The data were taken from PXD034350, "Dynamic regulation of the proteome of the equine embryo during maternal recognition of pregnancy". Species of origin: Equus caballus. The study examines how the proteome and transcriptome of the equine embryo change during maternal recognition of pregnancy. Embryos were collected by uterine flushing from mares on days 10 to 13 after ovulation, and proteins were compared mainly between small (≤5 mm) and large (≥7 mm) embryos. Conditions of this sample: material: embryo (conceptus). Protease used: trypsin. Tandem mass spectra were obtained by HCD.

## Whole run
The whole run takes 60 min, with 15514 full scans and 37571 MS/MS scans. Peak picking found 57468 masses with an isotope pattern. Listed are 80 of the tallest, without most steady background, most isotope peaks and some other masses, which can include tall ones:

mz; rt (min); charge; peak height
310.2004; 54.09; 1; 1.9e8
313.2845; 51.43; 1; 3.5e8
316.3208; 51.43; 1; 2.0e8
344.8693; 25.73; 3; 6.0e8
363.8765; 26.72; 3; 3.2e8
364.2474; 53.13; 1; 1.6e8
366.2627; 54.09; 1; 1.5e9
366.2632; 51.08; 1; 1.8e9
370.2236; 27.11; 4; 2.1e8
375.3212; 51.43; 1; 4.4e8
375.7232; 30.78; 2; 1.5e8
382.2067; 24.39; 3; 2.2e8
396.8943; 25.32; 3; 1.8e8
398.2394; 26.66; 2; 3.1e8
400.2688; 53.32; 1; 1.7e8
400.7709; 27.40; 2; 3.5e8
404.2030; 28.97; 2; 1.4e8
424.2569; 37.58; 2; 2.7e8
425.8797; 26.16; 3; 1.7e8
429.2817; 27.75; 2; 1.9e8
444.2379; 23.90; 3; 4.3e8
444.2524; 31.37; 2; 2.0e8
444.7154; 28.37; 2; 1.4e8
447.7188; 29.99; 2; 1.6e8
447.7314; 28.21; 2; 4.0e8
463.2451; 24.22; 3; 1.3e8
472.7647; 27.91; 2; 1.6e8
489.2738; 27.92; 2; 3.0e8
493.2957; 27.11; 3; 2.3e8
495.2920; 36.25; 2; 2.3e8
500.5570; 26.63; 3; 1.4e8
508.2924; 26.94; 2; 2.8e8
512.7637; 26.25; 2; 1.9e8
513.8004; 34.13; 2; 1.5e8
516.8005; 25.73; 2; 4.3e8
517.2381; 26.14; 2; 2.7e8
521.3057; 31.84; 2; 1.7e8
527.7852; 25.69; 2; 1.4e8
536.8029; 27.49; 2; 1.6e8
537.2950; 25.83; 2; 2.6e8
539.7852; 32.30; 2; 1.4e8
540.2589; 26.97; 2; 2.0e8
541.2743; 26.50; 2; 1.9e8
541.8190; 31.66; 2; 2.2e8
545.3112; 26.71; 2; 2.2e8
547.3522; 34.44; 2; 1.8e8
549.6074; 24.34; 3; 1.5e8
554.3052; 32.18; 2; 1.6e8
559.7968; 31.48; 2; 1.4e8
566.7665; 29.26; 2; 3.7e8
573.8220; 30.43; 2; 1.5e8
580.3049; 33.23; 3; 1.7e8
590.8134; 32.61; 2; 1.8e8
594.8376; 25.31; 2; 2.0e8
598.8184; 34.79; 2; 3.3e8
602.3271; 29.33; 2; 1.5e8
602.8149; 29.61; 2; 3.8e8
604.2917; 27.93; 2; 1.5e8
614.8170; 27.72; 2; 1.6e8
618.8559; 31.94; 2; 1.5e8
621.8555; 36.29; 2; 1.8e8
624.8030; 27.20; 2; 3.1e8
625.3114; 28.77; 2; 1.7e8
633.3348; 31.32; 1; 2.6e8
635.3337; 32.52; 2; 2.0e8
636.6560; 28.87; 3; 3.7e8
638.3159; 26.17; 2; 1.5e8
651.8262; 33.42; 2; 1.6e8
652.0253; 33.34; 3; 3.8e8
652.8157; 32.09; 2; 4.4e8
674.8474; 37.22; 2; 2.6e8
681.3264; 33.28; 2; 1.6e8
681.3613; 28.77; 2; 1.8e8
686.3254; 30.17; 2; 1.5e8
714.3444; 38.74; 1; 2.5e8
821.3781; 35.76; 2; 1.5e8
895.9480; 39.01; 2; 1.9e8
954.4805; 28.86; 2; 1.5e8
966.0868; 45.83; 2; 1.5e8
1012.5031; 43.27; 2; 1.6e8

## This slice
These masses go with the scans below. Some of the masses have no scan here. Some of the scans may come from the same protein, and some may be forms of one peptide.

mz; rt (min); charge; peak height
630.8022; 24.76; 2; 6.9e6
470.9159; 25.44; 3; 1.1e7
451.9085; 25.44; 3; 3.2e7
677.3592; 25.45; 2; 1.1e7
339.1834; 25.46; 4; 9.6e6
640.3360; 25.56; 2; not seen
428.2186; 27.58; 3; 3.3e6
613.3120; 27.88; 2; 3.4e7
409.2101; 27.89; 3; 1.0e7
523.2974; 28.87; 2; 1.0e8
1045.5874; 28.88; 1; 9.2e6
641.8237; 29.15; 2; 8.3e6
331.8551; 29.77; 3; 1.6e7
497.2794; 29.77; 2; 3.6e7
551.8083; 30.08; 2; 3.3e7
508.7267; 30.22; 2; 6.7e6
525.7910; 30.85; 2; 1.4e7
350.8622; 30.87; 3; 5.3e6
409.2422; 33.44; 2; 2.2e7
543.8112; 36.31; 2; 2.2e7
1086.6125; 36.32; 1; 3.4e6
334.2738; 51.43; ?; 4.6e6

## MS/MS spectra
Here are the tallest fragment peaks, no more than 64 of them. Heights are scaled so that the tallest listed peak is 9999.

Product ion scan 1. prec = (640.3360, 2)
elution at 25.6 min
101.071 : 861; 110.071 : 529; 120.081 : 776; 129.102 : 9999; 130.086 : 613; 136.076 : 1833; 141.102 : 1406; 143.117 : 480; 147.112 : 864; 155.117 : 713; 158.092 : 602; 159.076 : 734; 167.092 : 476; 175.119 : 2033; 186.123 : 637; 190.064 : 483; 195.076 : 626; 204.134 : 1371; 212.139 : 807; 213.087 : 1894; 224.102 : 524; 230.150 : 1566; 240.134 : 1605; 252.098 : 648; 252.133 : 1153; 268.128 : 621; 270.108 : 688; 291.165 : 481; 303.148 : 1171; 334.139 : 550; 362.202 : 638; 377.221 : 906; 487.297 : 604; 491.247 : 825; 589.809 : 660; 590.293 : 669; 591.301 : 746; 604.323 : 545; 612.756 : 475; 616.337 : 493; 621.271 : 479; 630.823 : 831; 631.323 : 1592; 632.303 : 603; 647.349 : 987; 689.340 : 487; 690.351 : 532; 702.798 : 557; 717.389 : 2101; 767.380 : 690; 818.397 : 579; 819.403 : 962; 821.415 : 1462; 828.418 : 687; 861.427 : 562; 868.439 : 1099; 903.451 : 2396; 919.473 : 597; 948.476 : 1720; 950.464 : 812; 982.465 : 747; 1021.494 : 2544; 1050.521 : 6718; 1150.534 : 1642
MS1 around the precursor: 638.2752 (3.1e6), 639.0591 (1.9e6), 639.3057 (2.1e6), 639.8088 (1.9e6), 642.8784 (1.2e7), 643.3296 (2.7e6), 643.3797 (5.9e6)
Match: TKFE(cam)TEQALR
Confidence in the match: high, 90%
Labelled peaks: y1 175.119 | y4 487.297 | y5 616.337 | y6 717.389 | y7 903.451 | y8 1050.521 | y9^2 589.809 | b2 230.150 | b3 377.221 | y1-NH3 158.092 | b2-H2O 212.139 | p-H2O^2 631.323 | immonium Q 101.071 | immonium F 120.081

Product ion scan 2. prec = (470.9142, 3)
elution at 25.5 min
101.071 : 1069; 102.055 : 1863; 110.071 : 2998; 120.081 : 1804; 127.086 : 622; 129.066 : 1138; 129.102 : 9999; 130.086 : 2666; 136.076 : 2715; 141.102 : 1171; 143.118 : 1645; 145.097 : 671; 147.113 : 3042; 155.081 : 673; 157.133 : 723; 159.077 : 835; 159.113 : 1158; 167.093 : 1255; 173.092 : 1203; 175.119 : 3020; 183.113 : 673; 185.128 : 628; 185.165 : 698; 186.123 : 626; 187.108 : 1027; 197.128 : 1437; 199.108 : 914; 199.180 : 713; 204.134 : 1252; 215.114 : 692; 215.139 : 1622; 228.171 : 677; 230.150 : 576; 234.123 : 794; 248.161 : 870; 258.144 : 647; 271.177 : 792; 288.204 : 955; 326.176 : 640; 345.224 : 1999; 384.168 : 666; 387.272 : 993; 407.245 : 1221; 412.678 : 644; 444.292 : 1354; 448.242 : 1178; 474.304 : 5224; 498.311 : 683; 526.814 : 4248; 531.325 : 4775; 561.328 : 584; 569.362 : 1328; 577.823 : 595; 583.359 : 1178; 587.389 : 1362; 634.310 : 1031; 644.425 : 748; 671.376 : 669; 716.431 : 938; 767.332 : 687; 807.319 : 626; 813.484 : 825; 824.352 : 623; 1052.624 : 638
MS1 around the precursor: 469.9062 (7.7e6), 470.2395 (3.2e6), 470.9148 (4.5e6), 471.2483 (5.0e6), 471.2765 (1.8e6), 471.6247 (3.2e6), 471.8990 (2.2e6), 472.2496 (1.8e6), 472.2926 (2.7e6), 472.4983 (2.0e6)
Match: KNH(cam)EEEISVLR
Confidence in the match: very low, 30%
Other contenders: KNHE(cam)EEISVLR (very low, 20%); KNHEE(cam)EISVLR (very low, 20%)
Labelled peaks for the leading candidate: y1 175.119 | y2 288.204 | y3 387.272 | y4 474.304 | y5 587.389 | y6 716.431 | b6 824.352 | b6^2 412.678 | y2-NH3 271.177 | immonium E 102.055 | immonium H 110.071

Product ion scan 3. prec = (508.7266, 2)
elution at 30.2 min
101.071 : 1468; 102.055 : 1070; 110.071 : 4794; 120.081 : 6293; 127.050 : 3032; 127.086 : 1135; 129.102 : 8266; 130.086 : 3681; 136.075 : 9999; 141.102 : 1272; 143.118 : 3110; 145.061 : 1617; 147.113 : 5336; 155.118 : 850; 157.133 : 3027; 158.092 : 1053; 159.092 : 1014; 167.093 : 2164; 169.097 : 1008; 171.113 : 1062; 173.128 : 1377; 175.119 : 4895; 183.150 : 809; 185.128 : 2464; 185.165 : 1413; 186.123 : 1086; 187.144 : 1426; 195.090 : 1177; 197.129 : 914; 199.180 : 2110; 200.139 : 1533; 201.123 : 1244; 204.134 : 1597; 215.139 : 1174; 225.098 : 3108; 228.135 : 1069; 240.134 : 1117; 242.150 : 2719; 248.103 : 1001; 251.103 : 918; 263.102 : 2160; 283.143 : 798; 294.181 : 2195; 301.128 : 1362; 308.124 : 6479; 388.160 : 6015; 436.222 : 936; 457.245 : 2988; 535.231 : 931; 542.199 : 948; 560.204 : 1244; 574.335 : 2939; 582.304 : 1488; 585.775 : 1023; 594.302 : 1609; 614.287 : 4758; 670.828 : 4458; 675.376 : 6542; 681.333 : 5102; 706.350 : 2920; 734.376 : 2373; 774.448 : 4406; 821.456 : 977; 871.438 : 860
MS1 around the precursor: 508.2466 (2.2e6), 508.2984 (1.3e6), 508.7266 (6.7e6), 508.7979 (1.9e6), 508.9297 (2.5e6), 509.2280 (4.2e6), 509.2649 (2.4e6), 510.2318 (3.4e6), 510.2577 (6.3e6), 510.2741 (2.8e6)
Match: D(cam)YSHYFK
Confidence in the match: low, 40%
Other contenders: (cam)-DYSHYFK (very low, 30%)
Labelled peaks for the leading candidate: y1 147.113 | y2 294.181 | y3 457.245 | y4 594.302 | y5 681.333 | b4 560.204 | y1-H2O 129.102 | y1-NH3 130.086 | b4-H2O 542.199 | a1 145.061 | a2 308.124 | internal YSH 388.160 | internal SHYF 535.231 | immonium H 110.071 | immonium F 120.081 | immonium Y 136.075

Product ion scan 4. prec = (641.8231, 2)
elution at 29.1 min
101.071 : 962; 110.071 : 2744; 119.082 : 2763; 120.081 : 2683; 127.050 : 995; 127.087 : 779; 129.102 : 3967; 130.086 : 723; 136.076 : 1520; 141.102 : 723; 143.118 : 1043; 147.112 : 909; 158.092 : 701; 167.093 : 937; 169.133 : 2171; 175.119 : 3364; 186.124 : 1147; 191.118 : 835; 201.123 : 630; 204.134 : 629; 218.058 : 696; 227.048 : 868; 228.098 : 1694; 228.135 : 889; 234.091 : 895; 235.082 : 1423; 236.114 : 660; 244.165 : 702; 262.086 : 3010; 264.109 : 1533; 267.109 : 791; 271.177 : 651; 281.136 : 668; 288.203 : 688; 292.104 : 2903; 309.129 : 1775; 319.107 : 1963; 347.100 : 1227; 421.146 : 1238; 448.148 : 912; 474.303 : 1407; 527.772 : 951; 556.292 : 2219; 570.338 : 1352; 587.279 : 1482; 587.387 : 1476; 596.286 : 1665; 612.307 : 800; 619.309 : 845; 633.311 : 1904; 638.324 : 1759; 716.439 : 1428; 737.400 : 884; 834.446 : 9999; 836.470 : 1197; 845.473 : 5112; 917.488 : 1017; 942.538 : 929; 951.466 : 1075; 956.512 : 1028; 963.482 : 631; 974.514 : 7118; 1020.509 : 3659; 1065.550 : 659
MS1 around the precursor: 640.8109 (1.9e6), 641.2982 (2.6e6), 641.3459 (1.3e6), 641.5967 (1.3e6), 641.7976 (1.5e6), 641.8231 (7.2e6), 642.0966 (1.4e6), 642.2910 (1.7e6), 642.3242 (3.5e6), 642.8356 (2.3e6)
Match: (cam)-NHEEEISVLR
Confidence in the match: high, 85%
Labelled peaks: y1 175.119 | y2 288.203 | y4 474.303 | y5 587.387 | y7 845.473 | y8 974.514 | y9^2 556.292 | b2 309.129 | y1-NH3 158.092 | y2-NH3 271.177 | y8-H2O 956.512 | b2-NH3 292.104 | b3-NH3 421.146 | a2 281.136 | p-NH3^2 633.311 | immonium H 110.071

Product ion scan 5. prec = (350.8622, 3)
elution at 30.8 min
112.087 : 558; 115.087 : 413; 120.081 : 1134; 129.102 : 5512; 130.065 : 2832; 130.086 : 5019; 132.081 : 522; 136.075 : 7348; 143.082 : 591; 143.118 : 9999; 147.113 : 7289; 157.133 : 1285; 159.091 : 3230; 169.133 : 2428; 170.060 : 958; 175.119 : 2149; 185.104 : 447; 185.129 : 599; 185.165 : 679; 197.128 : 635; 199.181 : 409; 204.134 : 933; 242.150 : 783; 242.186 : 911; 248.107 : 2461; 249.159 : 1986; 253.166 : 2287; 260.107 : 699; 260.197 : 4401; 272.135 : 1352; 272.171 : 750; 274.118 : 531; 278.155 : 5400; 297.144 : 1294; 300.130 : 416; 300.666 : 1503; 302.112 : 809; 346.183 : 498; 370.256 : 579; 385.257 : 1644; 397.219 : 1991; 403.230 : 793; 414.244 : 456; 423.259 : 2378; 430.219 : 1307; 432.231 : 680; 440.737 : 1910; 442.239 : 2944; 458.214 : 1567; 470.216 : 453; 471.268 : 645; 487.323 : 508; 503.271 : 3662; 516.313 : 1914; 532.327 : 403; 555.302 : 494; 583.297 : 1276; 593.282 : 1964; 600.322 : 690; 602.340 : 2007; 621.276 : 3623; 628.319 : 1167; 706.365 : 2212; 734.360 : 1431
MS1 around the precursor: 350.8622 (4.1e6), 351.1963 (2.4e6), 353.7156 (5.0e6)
Match: (cam)-IRDWYLK
Confidence in the match: low, 60%
Other contenders: IRD(cam)WYLK (very low, 25%)
Labelled peaks for the leading candidate: y1 147.113 | y2 260.197 | y3 423.259 | y6^2 440.737 | b3 442.239 | b4 628.319 | y1-H2O 129.102 | y1-NH3 130.086 | y2-H2O 242.186 | a1 143.118 | a3 414.244 | a4 600.322 | internal RD 272.135 | internal DW-CO 274.118 | internal DW 302.112 | internal RDW 458.214 | internal RDWY 621.276 | immonium R-NH3 112.087 | immonium Y 136.075 | immonium W 159.091

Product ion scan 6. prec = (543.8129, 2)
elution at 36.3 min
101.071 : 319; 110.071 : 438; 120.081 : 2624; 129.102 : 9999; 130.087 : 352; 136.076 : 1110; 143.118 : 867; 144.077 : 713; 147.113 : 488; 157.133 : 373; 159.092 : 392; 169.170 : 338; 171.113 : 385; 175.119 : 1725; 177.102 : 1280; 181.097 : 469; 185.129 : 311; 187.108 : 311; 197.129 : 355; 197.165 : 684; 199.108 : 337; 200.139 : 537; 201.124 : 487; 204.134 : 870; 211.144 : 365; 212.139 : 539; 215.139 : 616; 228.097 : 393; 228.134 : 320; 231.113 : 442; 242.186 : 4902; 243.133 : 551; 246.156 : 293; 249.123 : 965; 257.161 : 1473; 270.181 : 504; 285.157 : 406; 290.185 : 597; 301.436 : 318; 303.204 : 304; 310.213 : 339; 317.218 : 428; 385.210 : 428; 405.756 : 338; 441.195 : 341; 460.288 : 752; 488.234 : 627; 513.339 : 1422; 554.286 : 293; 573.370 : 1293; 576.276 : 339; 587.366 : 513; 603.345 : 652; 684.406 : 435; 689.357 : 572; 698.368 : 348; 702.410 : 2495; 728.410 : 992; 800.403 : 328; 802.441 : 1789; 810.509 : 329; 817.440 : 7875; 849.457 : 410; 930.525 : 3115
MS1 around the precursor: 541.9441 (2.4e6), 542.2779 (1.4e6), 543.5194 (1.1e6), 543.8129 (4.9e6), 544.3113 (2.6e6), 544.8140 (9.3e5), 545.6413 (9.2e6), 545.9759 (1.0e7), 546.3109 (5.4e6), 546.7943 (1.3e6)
Match: (cam)-VLDELTLAR
Confidence in the match: high, 85%
Labelled peaks: y1 175.119 | y2 246.156 | y4 460.288 | y5 573.370 | y6 702.410 | y7 817.440 | y8 930.525 | b2 270.181 | b3 385.210 | y6-H2O 684.406 | a1 129.102 | a2 242.186 | internal LA-CO 157.133 | internal LA 185.129 | internal LT-H2O 197.129 | internal LT 215.139 | internal EL 243.133

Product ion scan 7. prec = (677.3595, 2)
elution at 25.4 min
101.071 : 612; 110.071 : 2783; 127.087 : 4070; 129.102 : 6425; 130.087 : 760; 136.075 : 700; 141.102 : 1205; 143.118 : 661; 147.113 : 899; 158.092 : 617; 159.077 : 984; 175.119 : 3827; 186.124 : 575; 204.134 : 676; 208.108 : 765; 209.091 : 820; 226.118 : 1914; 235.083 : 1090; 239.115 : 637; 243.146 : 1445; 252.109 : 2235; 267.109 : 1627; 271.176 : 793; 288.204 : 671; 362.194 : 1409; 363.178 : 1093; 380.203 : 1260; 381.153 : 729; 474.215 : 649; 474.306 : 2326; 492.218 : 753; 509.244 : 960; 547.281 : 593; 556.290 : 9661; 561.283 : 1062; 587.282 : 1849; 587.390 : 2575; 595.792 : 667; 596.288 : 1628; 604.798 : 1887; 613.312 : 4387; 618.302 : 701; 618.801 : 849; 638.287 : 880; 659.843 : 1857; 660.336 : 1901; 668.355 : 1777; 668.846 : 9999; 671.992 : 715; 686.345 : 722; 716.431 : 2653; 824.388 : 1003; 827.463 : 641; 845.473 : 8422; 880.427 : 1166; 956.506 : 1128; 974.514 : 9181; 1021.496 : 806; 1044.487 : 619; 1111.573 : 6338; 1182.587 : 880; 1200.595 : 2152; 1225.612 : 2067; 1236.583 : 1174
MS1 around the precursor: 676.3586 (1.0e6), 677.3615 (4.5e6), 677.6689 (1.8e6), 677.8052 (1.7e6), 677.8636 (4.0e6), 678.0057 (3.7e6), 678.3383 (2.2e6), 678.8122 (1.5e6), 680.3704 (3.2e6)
Against scan 4, the neutral mass is about 71.07 Da heavier. Recurring here: scan 4's y1, y2, y4, y5, y7, y8 and y9^2. Moved by the same mass: scan 4's b2 to 380.203 (b3 here).
Match: KNHEEEISVLR
Confidence in the match: very high, 99%
Labelled peaks: y1 175.119 | y2 288.204 | y4 474.306 | y5 587.390 | y6 716.431 | y7 845.473 | y8 974.514 | y9 1111.573 | y9^2 556.290 | y10 1225.612 | y10^2 613.312 | b2 243.146 | b3 380.203 | b4 509.244 | b5 638.287 | b7 880.427 | y1-NH3 158.092 | y2-NH3 271.176 | y7-H2O 827.463 | y8-H2O 956.506 | y9-H2O^2 547.281 | y10-NH3^2 604.798 | b2-NH3 226.118 | b3-H2O 362.194 | b3-NH3 363.178 | b4-NH3 492.218 | p-H2O^2 668.355 | p-NH3^2 668.846 | internal HE-CO 239.115 | internal NH 252.109 | internal HE 267.109 | internal NHE 381.153 | immonium H 110.071

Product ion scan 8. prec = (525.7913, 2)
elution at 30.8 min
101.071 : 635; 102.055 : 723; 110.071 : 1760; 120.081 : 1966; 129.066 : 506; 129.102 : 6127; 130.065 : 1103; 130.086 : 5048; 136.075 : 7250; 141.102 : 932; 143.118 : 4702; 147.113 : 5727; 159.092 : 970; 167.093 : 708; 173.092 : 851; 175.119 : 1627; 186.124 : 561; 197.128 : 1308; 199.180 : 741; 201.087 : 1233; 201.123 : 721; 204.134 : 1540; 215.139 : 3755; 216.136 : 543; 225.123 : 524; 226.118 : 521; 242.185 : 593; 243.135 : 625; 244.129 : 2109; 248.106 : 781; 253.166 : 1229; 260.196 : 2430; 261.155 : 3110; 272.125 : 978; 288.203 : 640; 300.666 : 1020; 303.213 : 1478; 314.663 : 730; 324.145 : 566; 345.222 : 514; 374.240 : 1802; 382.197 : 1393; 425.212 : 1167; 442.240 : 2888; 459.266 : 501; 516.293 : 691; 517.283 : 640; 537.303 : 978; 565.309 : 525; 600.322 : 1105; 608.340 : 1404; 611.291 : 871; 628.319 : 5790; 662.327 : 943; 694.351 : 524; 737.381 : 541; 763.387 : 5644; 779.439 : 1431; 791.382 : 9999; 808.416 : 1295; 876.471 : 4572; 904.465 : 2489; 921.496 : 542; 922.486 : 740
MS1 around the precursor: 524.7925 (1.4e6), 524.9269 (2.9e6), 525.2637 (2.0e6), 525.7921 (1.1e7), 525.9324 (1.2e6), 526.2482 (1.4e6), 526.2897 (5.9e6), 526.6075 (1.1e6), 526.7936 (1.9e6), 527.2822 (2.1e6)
Match: IRD(cam)WYLK
Confidence in the match: low, 50%
Other contenders: (cam)-IRDWYLK (very low, 5%)
Labelled peaks for the leading candidate: y1 147.113 | y2 260.196 | b3 442.240 | b4 628.319 | b4^2 314.663 | b5 791.382 | b6 904.465 | y1-H2O 129.102 | y1-NH3 130.086 | y2-H2O 242.185 | b2-NH3 253.166 | b3-NH3 425.212 | b4-NH3 611.291 | a4 600.322 | a5 763.387 | a6 876.471 | immonium Y 136.075 | immonium W 159.092

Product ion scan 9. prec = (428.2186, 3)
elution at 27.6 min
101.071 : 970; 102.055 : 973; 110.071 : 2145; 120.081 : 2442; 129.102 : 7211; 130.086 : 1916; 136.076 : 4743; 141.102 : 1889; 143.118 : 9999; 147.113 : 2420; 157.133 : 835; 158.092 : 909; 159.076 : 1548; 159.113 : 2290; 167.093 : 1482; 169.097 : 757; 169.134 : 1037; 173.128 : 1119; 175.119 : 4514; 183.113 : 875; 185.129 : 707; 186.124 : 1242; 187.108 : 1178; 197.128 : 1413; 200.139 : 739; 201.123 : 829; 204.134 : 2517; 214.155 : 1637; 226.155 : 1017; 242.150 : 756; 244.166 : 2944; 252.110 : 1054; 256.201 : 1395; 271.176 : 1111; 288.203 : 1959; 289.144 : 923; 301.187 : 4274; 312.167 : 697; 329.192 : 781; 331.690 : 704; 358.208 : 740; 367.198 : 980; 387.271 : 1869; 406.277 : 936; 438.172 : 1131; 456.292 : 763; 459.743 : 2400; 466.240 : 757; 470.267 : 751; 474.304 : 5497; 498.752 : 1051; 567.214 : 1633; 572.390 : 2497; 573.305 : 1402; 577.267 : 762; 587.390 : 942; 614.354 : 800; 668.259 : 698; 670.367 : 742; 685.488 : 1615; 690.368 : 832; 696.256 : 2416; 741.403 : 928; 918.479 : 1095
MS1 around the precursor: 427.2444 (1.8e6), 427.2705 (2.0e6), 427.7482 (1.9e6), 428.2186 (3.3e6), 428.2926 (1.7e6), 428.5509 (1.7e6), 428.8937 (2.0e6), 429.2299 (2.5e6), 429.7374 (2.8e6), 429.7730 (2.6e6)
Match: NHE(cam)EEISVLR
Confidence in the match: low, 45%
Other contenders: (cam)-NHEEEISVLR (very low, 20%); NH(cam)EEEISVLR (very low, 5%)
Labelled peaks for the leading candidate: y1 175.119 | y2 288.203 | y3 387.271 | y4 474.304 | y5 587.390 | b2 252.110 | b3 438.172 | b4 567.214 | b5 696.256 | y1-NH3 158.092 | y2-NH3 271.176 | y4-H2O 456.292 | a5 668.259 | immonium E 102.055 | immonium H 110.071

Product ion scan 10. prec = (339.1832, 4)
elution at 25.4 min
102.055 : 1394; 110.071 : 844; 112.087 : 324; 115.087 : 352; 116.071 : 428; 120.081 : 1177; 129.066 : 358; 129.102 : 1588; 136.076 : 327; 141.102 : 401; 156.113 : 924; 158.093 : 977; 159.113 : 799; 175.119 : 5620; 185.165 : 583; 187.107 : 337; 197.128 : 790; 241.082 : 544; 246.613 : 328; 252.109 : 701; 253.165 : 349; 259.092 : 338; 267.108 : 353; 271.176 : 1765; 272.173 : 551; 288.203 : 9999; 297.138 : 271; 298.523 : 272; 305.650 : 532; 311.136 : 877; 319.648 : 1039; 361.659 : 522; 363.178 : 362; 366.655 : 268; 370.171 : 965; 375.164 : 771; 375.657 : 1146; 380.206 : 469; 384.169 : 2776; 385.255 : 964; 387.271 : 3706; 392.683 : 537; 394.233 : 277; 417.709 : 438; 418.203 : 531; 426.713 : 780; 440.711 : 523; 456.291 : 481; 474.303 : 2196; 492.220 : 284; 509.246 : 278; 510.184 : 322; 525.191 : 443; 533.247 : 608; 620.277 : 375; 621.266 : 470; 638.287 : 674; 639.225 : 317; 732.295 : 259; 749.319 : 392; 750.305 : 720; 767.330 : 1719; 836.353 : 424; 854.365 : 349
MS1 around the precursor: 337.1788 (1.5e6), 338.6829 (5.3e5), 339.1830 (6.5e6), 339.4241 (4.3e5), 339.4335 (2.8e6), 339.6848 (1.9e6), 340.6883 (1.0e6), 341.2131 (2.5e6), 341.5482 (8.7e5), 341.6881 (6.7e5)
The same neutral mass as scan 7, in a different charge state and at about the same time. Shared peaks include scan 7's b3, b4, b5, y1, y2 and y4.
Match: KNHEEEISVLR
Confidence in the match: very high, 99%
Labelled peaks: y1 175.119 | y2 288.203 | y3 387.271 | y4 474.303 | b3 380.206 | b4 509.246 | b5 638.287 | b5^2 319.648 | b6 767.330 | b6^2 384.169 | b7^2 440.711 | y1-NH3 158.093 | y2-NH3 271.176 | y4-H2O 456.291 | b3-NH3 363.178 | b4-NH3 492.220 | b4-NH3^2 246.613 | b5-H2O 620.277 | b5-NH3 621.266 | b5-NH3^2 311.136 | b6-H2O 749.319 | b6-NH3 750.305 | b6-H2O^2 375.164 | b6-NH3^2 375.657 | internal SV-CO 159.113 | internal SV 187.107 | internal EE-H2O 241.082 | internal NH 252.109 | internal EE 259.092 | internal HE 267.108 | internal HEEE 525.191 | immonium E 102.055 | immonium H 110.071 | immonium R-NH3 112.087

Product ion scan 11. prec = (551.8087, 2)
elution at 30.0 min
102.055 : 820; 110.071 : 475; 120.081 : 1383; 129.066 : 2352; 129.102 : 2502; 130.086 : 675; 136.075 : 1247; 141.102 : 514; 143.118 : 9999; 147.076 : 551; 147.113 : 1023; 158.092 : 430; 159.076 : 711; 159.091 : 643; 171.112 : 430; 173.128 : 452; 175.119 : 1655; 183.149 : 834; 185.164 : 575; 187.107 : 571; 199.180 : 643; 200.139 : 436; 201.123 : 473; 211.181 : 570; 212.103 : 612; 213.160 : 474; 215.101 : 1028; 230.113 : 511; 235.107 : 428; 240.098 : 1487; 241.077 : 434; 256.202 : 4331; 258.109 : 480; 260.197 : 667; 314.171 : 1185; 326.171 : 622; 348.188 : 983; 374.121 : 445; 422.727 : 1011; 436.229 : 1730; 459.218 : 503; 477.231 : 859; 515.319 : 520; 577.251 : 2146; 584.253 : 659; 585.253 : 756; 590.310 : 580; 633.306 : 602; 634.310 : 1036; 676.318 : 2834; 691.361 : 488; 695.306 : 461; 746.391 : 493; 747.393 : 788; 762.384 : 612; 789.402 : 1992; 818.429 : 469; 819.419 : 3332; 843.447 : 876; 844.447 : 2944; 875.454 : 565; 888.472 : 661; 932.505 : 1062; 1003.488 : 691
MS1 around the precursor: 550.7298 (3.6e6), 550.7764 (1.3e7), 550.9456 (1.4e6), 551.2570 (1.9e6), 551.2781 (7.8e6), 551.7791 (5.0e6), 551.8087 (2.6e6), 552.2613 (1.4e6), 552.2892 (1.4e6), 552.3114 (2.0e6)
Match: (cam)-ILGATIENSK
Confidence in the match: high, 90%
Labelled peaks: y1 147.113 | y3 348.188 | y4 477.231 | y5 590.310 | y6 691.361 | y8 819.419 | y9 932.505 | b1 171.112 | y1-H2O 129.102 | y1-NH3 130.086 | y4-H2O 459.218 | a1 143.118 | a2 256.202 | internal GAT-H2O 212.103 | internal GAT 230.113 | immonium E 102.055

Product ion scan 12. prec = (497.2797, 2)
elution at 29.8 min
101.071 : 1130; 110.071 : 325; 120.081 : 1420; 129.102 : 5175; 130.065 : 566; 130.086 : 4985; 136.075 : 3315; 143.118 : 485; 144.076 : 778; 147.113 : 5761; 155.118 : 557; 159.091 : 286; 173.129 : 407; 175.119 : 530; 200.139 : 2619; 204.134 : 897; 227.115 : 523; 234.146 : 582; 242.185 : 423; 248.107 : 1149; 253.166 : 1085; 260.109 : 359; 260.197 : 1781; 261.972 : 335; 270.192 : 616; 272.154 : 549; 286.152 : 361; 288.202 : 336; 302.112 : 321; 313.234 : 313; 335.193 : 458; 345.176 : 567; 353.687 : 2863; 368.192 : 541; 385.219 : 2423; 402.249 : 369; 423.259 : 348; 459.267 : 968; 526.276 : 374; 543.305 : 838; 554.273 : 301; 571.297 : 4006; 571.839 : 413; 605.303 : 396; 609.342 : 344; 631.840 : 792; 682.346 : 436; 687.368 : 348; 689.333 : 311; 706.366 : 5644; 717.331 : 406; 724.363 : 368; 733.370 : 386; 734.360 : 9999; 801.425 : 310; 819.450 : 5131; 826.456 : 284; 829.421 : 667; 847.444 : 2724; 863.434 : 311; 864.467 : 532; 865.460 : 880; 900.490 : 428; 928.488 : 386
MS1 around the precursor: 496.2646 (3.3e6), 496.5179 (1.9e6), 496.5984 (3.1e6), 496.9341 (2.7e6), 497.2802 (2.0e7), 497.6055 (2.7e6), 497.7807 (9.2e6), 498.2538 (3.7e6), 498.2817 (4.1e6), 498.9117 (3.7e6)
Match: IRDWYLK
Confidence in the match: very high, 99%
Labelled peaks: y1 147.113 | y2 260.197 | y3 423.259 | y4 609.342 | y5 724.363 | b2 270.192 | b3 385.219 | b4 571.297 | b4^2 286.152 | b5 734.360 | b6 847.444 | y1-H2O 129.102 | y1-NH3 130.086 | y2-H2O 242.185 | y6-NH3 863.434 | b2-NH3 253.166 | b3-NH3 368.192 | b4-NH3 554.273 | b5-NH3 717.331 | a4 543.305 | a5 706.366 | a6 819.450 | internal DW 302.112 | immonium Y 136.075 | immonium W 159.091

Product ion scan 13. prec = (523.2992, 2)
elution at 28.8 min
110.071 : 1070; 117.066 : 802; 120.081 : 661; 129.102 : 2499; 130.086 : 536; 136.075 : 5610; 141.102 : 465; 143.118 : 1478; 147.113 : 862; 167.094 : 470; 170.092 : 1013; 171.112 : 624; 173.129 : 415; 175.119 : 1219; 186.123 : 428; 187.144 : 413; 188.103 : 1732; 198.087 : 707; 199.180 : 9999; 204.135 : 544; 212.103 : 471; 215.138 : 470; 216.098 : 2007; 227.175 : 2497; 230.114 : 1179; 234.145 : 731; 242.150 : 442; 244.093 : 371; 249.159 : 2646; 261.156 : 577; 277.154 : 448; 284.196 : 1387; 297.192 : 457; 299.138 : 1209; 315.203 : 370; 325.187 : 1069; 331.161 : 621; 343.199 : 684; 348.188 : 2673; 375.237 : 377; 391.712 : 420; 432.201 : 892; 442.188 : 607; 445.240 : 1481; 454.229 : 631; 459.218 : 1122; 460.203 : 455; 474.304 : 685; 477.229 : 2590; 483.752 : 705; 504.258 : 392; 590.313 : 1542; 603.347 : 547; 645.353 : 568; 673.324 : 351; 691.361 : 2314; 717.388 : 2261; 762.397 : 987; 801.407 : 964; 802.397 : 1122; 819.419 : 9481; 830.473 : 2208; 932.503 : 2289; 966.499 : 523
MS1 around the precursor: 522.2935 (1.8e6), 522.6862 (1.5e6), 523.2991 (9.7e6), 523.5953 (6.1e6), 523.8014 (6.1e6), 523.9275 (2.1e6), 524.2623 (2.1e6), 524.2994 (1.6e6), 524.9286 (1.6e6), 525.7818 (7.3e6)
Against scan 11, this peptide measures about 57.02 Da lighter. Shared peaks include scan 11's y1, y3, y4, y5, y6, y8 and y9.
Match: ILGATIENSK
Confidence in the match: very high, 99%
Labelled peaks: y1 147.113 | y2 234.145 | y3 348.188 | y4 477.229 | y5 590.313 | y6 691.361 | y7 762.397 | y8 819.419 | y9 932.503 | b2 227.175 | b3 284.196 | y1-H2O 129.102 | y1-NH3 130.086 | y3-NH3 331.161 | y4-H2O 459.218 | y4-NH3 460.203 | y8-H2O 801.407 | y8-NH3 802.397 | a2 199.180 | internal LG-CO 143.118 | internal LG 171.112 | internal TI-CO 187.144 | internal GAT-H2O 212.103 | internal TI 215.138 | internal EN-CO 216.098 | internal GAT 230.114 | internal LGA 242.150 | internal EN 244.093 | internal LGAT 343.199

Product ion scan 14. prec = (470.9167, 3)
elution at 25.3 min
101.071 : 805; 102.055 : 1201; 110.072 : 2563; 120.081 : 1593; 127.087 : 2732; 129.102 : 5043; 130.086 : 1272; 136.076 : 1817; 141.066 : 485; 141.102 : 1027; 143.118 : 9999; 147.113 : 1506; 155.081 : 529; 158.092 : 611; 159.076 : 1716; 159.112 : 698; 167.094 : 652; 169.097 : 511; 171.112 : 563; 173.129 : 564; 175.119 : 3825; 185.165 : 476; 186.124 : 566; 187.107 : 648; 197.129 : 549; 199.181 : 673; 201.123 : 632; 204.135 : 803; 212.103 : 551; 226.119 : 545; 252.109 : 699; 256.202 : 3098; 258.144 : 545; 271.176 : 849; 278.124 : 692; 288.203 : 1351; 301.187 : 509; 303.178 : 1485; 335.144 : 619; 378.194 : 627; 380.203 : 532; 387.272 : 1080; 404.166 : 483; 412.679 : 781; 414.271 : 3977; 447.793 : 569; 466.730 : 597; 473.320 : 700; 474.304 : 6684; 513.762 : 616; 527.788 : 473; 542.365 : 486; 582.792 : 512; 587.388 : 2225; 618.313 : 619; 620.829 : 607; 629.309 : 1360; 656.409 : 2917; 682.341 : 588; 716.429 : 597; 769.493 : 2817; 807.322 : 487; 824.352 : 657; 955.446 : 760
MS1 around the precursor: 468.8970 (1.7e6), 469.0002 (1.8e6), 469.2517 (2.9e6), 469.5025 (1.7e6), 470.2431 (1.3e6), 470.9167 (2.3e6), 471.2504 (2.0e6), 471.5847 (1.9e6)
Match: KNHEE(cam)EISVLR
Confidence in the match: very low, 30%
Other contenders: KNHE(cam)EEISVLR (very low, 30%); KNH(cam)EEEISVLR (very low, 5%)
Labelled peaks for the leading candidate: y1 175.119 | y2 288.203 | y3 387.272 | y4 474.304 | y5 587.388 | y6 716.429 | b3 380.203 | b6 824.352 | b6^2 412.679 | y1-NH3 158.092 | y2-NH3 271.176 | b2-NH3 226.119 | b6-NH3 807.322 | b6-NH3^2 404.166 | immonium E 102.055 | immonium H 110.072

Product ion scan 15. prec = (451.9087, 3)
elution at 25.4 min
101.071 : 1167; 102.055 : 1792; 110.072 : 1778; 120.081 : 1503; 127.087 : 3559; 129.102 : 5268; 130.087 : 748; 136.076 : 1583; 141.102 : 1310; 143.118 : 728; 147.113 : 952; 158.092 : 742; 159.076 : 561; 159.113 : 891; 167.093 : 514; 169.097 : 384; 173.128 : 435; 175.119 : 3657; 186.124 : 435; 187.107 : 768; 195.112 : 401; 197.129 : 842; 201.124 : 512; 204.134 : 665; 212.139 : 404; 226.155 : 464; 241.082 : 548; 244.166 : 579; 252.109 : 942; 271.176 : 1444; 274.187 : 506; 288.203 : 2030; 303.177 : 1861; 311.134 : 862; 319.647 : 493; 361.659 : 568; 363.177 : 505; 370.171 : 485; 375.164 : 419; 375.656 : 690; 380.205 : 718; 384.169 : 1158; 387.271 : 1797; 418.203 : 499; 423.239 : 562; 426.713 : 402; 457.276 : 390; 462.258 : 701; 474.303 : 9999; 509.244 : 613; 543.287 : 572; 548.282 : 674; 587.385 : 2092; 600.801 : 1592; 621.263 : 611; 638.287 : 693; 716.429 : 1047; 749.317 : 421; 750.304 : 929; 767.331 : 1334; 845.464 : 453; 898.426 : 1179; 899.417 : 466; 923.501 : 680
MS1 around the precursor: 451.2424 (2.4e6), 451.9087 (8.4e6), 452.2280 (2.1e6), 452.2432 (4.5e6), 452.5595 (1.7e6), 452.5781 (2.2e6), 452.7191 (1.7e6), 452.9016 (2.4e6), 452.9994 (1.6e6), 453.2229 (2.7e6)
The same neutral mass as scan 7, at another charge and at about the same time. Recurring here: that scan's b4, b5, y1, y2, y4, y5, y6 and y7.
Match: KNHEEEISVLR
Confidence in the match: very high, 99%
Labelled peaks: y1 175.119 | y2 288.203 | y3 387.271 | y4 474.303 | y5 587.385 | y6 716.429 | y7 845.464 | y7^2 423.239 | b3 380.205 | b4 509.244 | b5 638.287 | b5^2 319.647 | b6 767.331 | b6^2 384.169 | y1-NH3 158.092 | y2-NH3 271.176 | y4-NH3 457.276 | b3-NH3 363.177 | b5-NH3 621.263 | b5-NH3^2 311.134 | b6-H2O 749.317 | b6-NH3 750.304 | b6-H2O^2 375.164 | b6-NH3^2 375.656 | internal SV-CO 159.113 | internal SV-H2O 169.097 | internal IS-CO 173.128 | internal SV 187.107 | internal IS 201.124 | internal NH 252.109 | immonium E 102.055 | immonium H 110.072

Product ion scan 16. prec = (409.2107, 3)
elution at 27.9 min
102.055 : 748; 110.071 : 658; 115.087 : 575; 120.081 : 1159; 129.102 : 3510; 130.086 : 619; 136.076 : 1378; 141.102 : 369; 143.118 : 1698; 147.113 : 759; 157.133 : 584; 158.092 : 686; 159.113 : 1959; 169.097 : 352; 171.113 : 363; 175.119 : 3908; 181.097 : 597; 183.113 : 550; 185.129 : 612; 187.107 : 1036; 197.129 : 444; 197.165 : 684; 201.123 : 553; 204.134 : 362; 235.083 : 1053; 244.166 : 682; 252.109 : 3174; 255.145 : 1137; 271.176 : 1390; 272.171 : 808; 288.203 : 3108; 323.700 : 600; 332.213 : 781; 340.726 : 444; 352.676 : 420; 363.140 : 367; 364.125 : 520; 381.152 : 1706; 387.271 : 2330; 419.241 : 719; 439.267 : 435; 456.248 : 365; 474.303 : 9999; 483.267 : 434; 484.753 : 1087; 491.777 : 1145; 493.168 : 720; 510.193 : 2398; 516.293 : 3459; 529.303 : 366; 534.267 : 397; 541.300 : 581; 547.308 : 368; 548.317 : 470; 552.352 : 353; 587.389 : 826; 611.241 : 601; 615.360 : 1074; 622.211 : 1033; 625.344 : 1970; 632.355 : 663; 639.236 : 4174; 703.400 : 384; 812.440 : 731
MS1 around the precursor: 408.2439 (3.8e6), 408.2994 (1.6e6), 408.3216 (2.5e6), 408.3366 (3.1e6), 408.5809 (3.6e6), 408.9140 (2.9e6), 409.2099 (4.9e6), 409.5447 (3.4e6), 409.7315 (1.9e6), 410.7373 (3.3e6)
Against scan 4, the neutral mass is about 57.02 Da lighter. The peaks in common include scan 4's y1, y2, y4 and y5. Moved by the same mass: scan 4's b2 to 252.109.
Match: NHEEEISVLR
Confidence in the match: very high, 99%
Labelled peaks: y1 175.119 | y2 288.203 | y3 387.271 | y4 474.303 | y5 587.389 | b2 252.109 | b3 381.152 | b4 510.193 | b5 639.236 | y1-NH3 158.092 | y2-NH3 271.176 | b2-NH3 235.083 | b3-H2O 363.140 | b3-NH3 364.125 | b4-NH3 493.168 | b5-NH3 622.211 | a5 611.241 | internal SV-CO 159.113 | internal SV-H2O 169.097 | internal IS-H2O 183.113 | internal SV 187.107 | internal IS 201.123 | immonium E 102.055 | immonium H 110.071

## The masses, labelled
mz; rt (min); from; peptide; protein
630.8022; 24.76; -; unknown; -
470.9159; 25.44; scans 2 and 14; KNH(cam)EEEISVLR (only a guess); Keratin, type I cytoskeletal 19 (A0A3Q2L5E0) (or a close relative), if the peptide is right
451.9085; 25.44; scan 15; KNHEEEISVLR; Keratin, type I cytoskeletal 19 (A0A3Q2L5E0) (or a close relative)
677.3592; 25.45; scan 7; KNHEEEISVLR; Keratin, type I cytoskeletal 19 (A0A3Q2L5E0) (or a close relative)
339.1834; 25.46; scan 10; KNHEEEISVLR; Keratin, type I cytoskeletal 19 (A0A3Q2L5E0) (or a close relative)
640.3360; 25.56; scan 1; TKFE(cam)TEQALR; Keratin, type I cytoskeletal 19 (A0A3Q2L5E0) (or a close relative)
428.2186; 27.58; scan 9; NHE(cam)EEISVLR (only a guess); Keratin, type I cytoskeletal 19 (A0A3Q2L5E0) (or a close relative), if the peptide is right
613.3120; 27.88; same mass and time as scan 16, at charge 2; NHEEEISVLR; Keratin, type I cytoskeletal 19 (A0A3Q2L5E0) (or a close relative)
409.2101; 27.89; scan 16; NHEEEISVLR; Keratin, type I cytoskeletal 19 (A0A3Q2L5E0) (or a close relative)
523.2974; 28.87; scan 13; ILGATIENSK; Keratin, type I cytoskeletal 19 (A0A3Q2L5E0) (or a close relative)
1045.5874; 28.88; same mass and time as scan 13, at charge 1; ILGATIENSK; Keratin, type I cytoskeletal 19 (A0A3Q2L5E0) (or a close relative)
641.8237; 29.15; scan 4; (cam)-NHEEEISVLR; Keratin, type I cytoskeletal 19 (A0A3Q2L5E0) (or a close relative)
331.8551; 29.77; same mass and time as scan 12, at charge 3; IRDWYLK; Keratin, type I cytoskeletal 19 (A0A3Q2L5E0) (or a close relative)
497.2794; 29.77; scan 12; IRDWYLK; Keratin, type I cytoskeletal 19 (A0A3Q2L5E0) (or a close relative)
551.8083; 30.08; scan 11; (cam)-ILGATIENSK; Keratin, type I cytoskeletal 19 (A0A3Q2L5E0) (or a close relative)
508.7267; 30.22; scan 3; D(cam)YSHYFK (only a guess); Keratin, type I cytoskeletal 19 (A0A3Q2L5E0) (or a close relative), if the peptide is right
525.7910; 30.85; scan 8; IRD(cam)WYLK (uncertain); Keratin, type I cytoskeletal 19 (A0A3Q2L5E0) (or a close relative), if the peptide is right
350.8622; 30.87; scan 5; (cam)-IRDWYLK (site uncertain); Keratin, type I cytoskeletal 19 (A0A3Q2L5E0) (or a close relative)
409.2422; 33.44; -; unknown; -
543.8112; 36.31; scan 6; (cam)-VLDELTLAR; Keratin, type I cytoskeletal 19 (A0A3Q2L5E0) (or a close relative)
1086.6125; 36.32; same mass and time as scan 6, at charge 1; (cam)-VLDELTLAR; Keratin, type I cytoskeletal 19 (A0A3Q2L5E0) (or a close relative)
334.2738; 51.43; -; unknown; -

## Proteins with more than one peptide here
- Scans 1, 4, 5, 6, 7, 10, 11, 12, 13, 15 and 16: 6 peptides of Keratin, type I cytoskeletal 19 (A0A3Q2L5E0). These scans cover residues 112-118, 141-150, 167-176, 189-197 and 216-226 of its 400 residues. Scans 2, 3, 8, 9 and 14 may belong here too.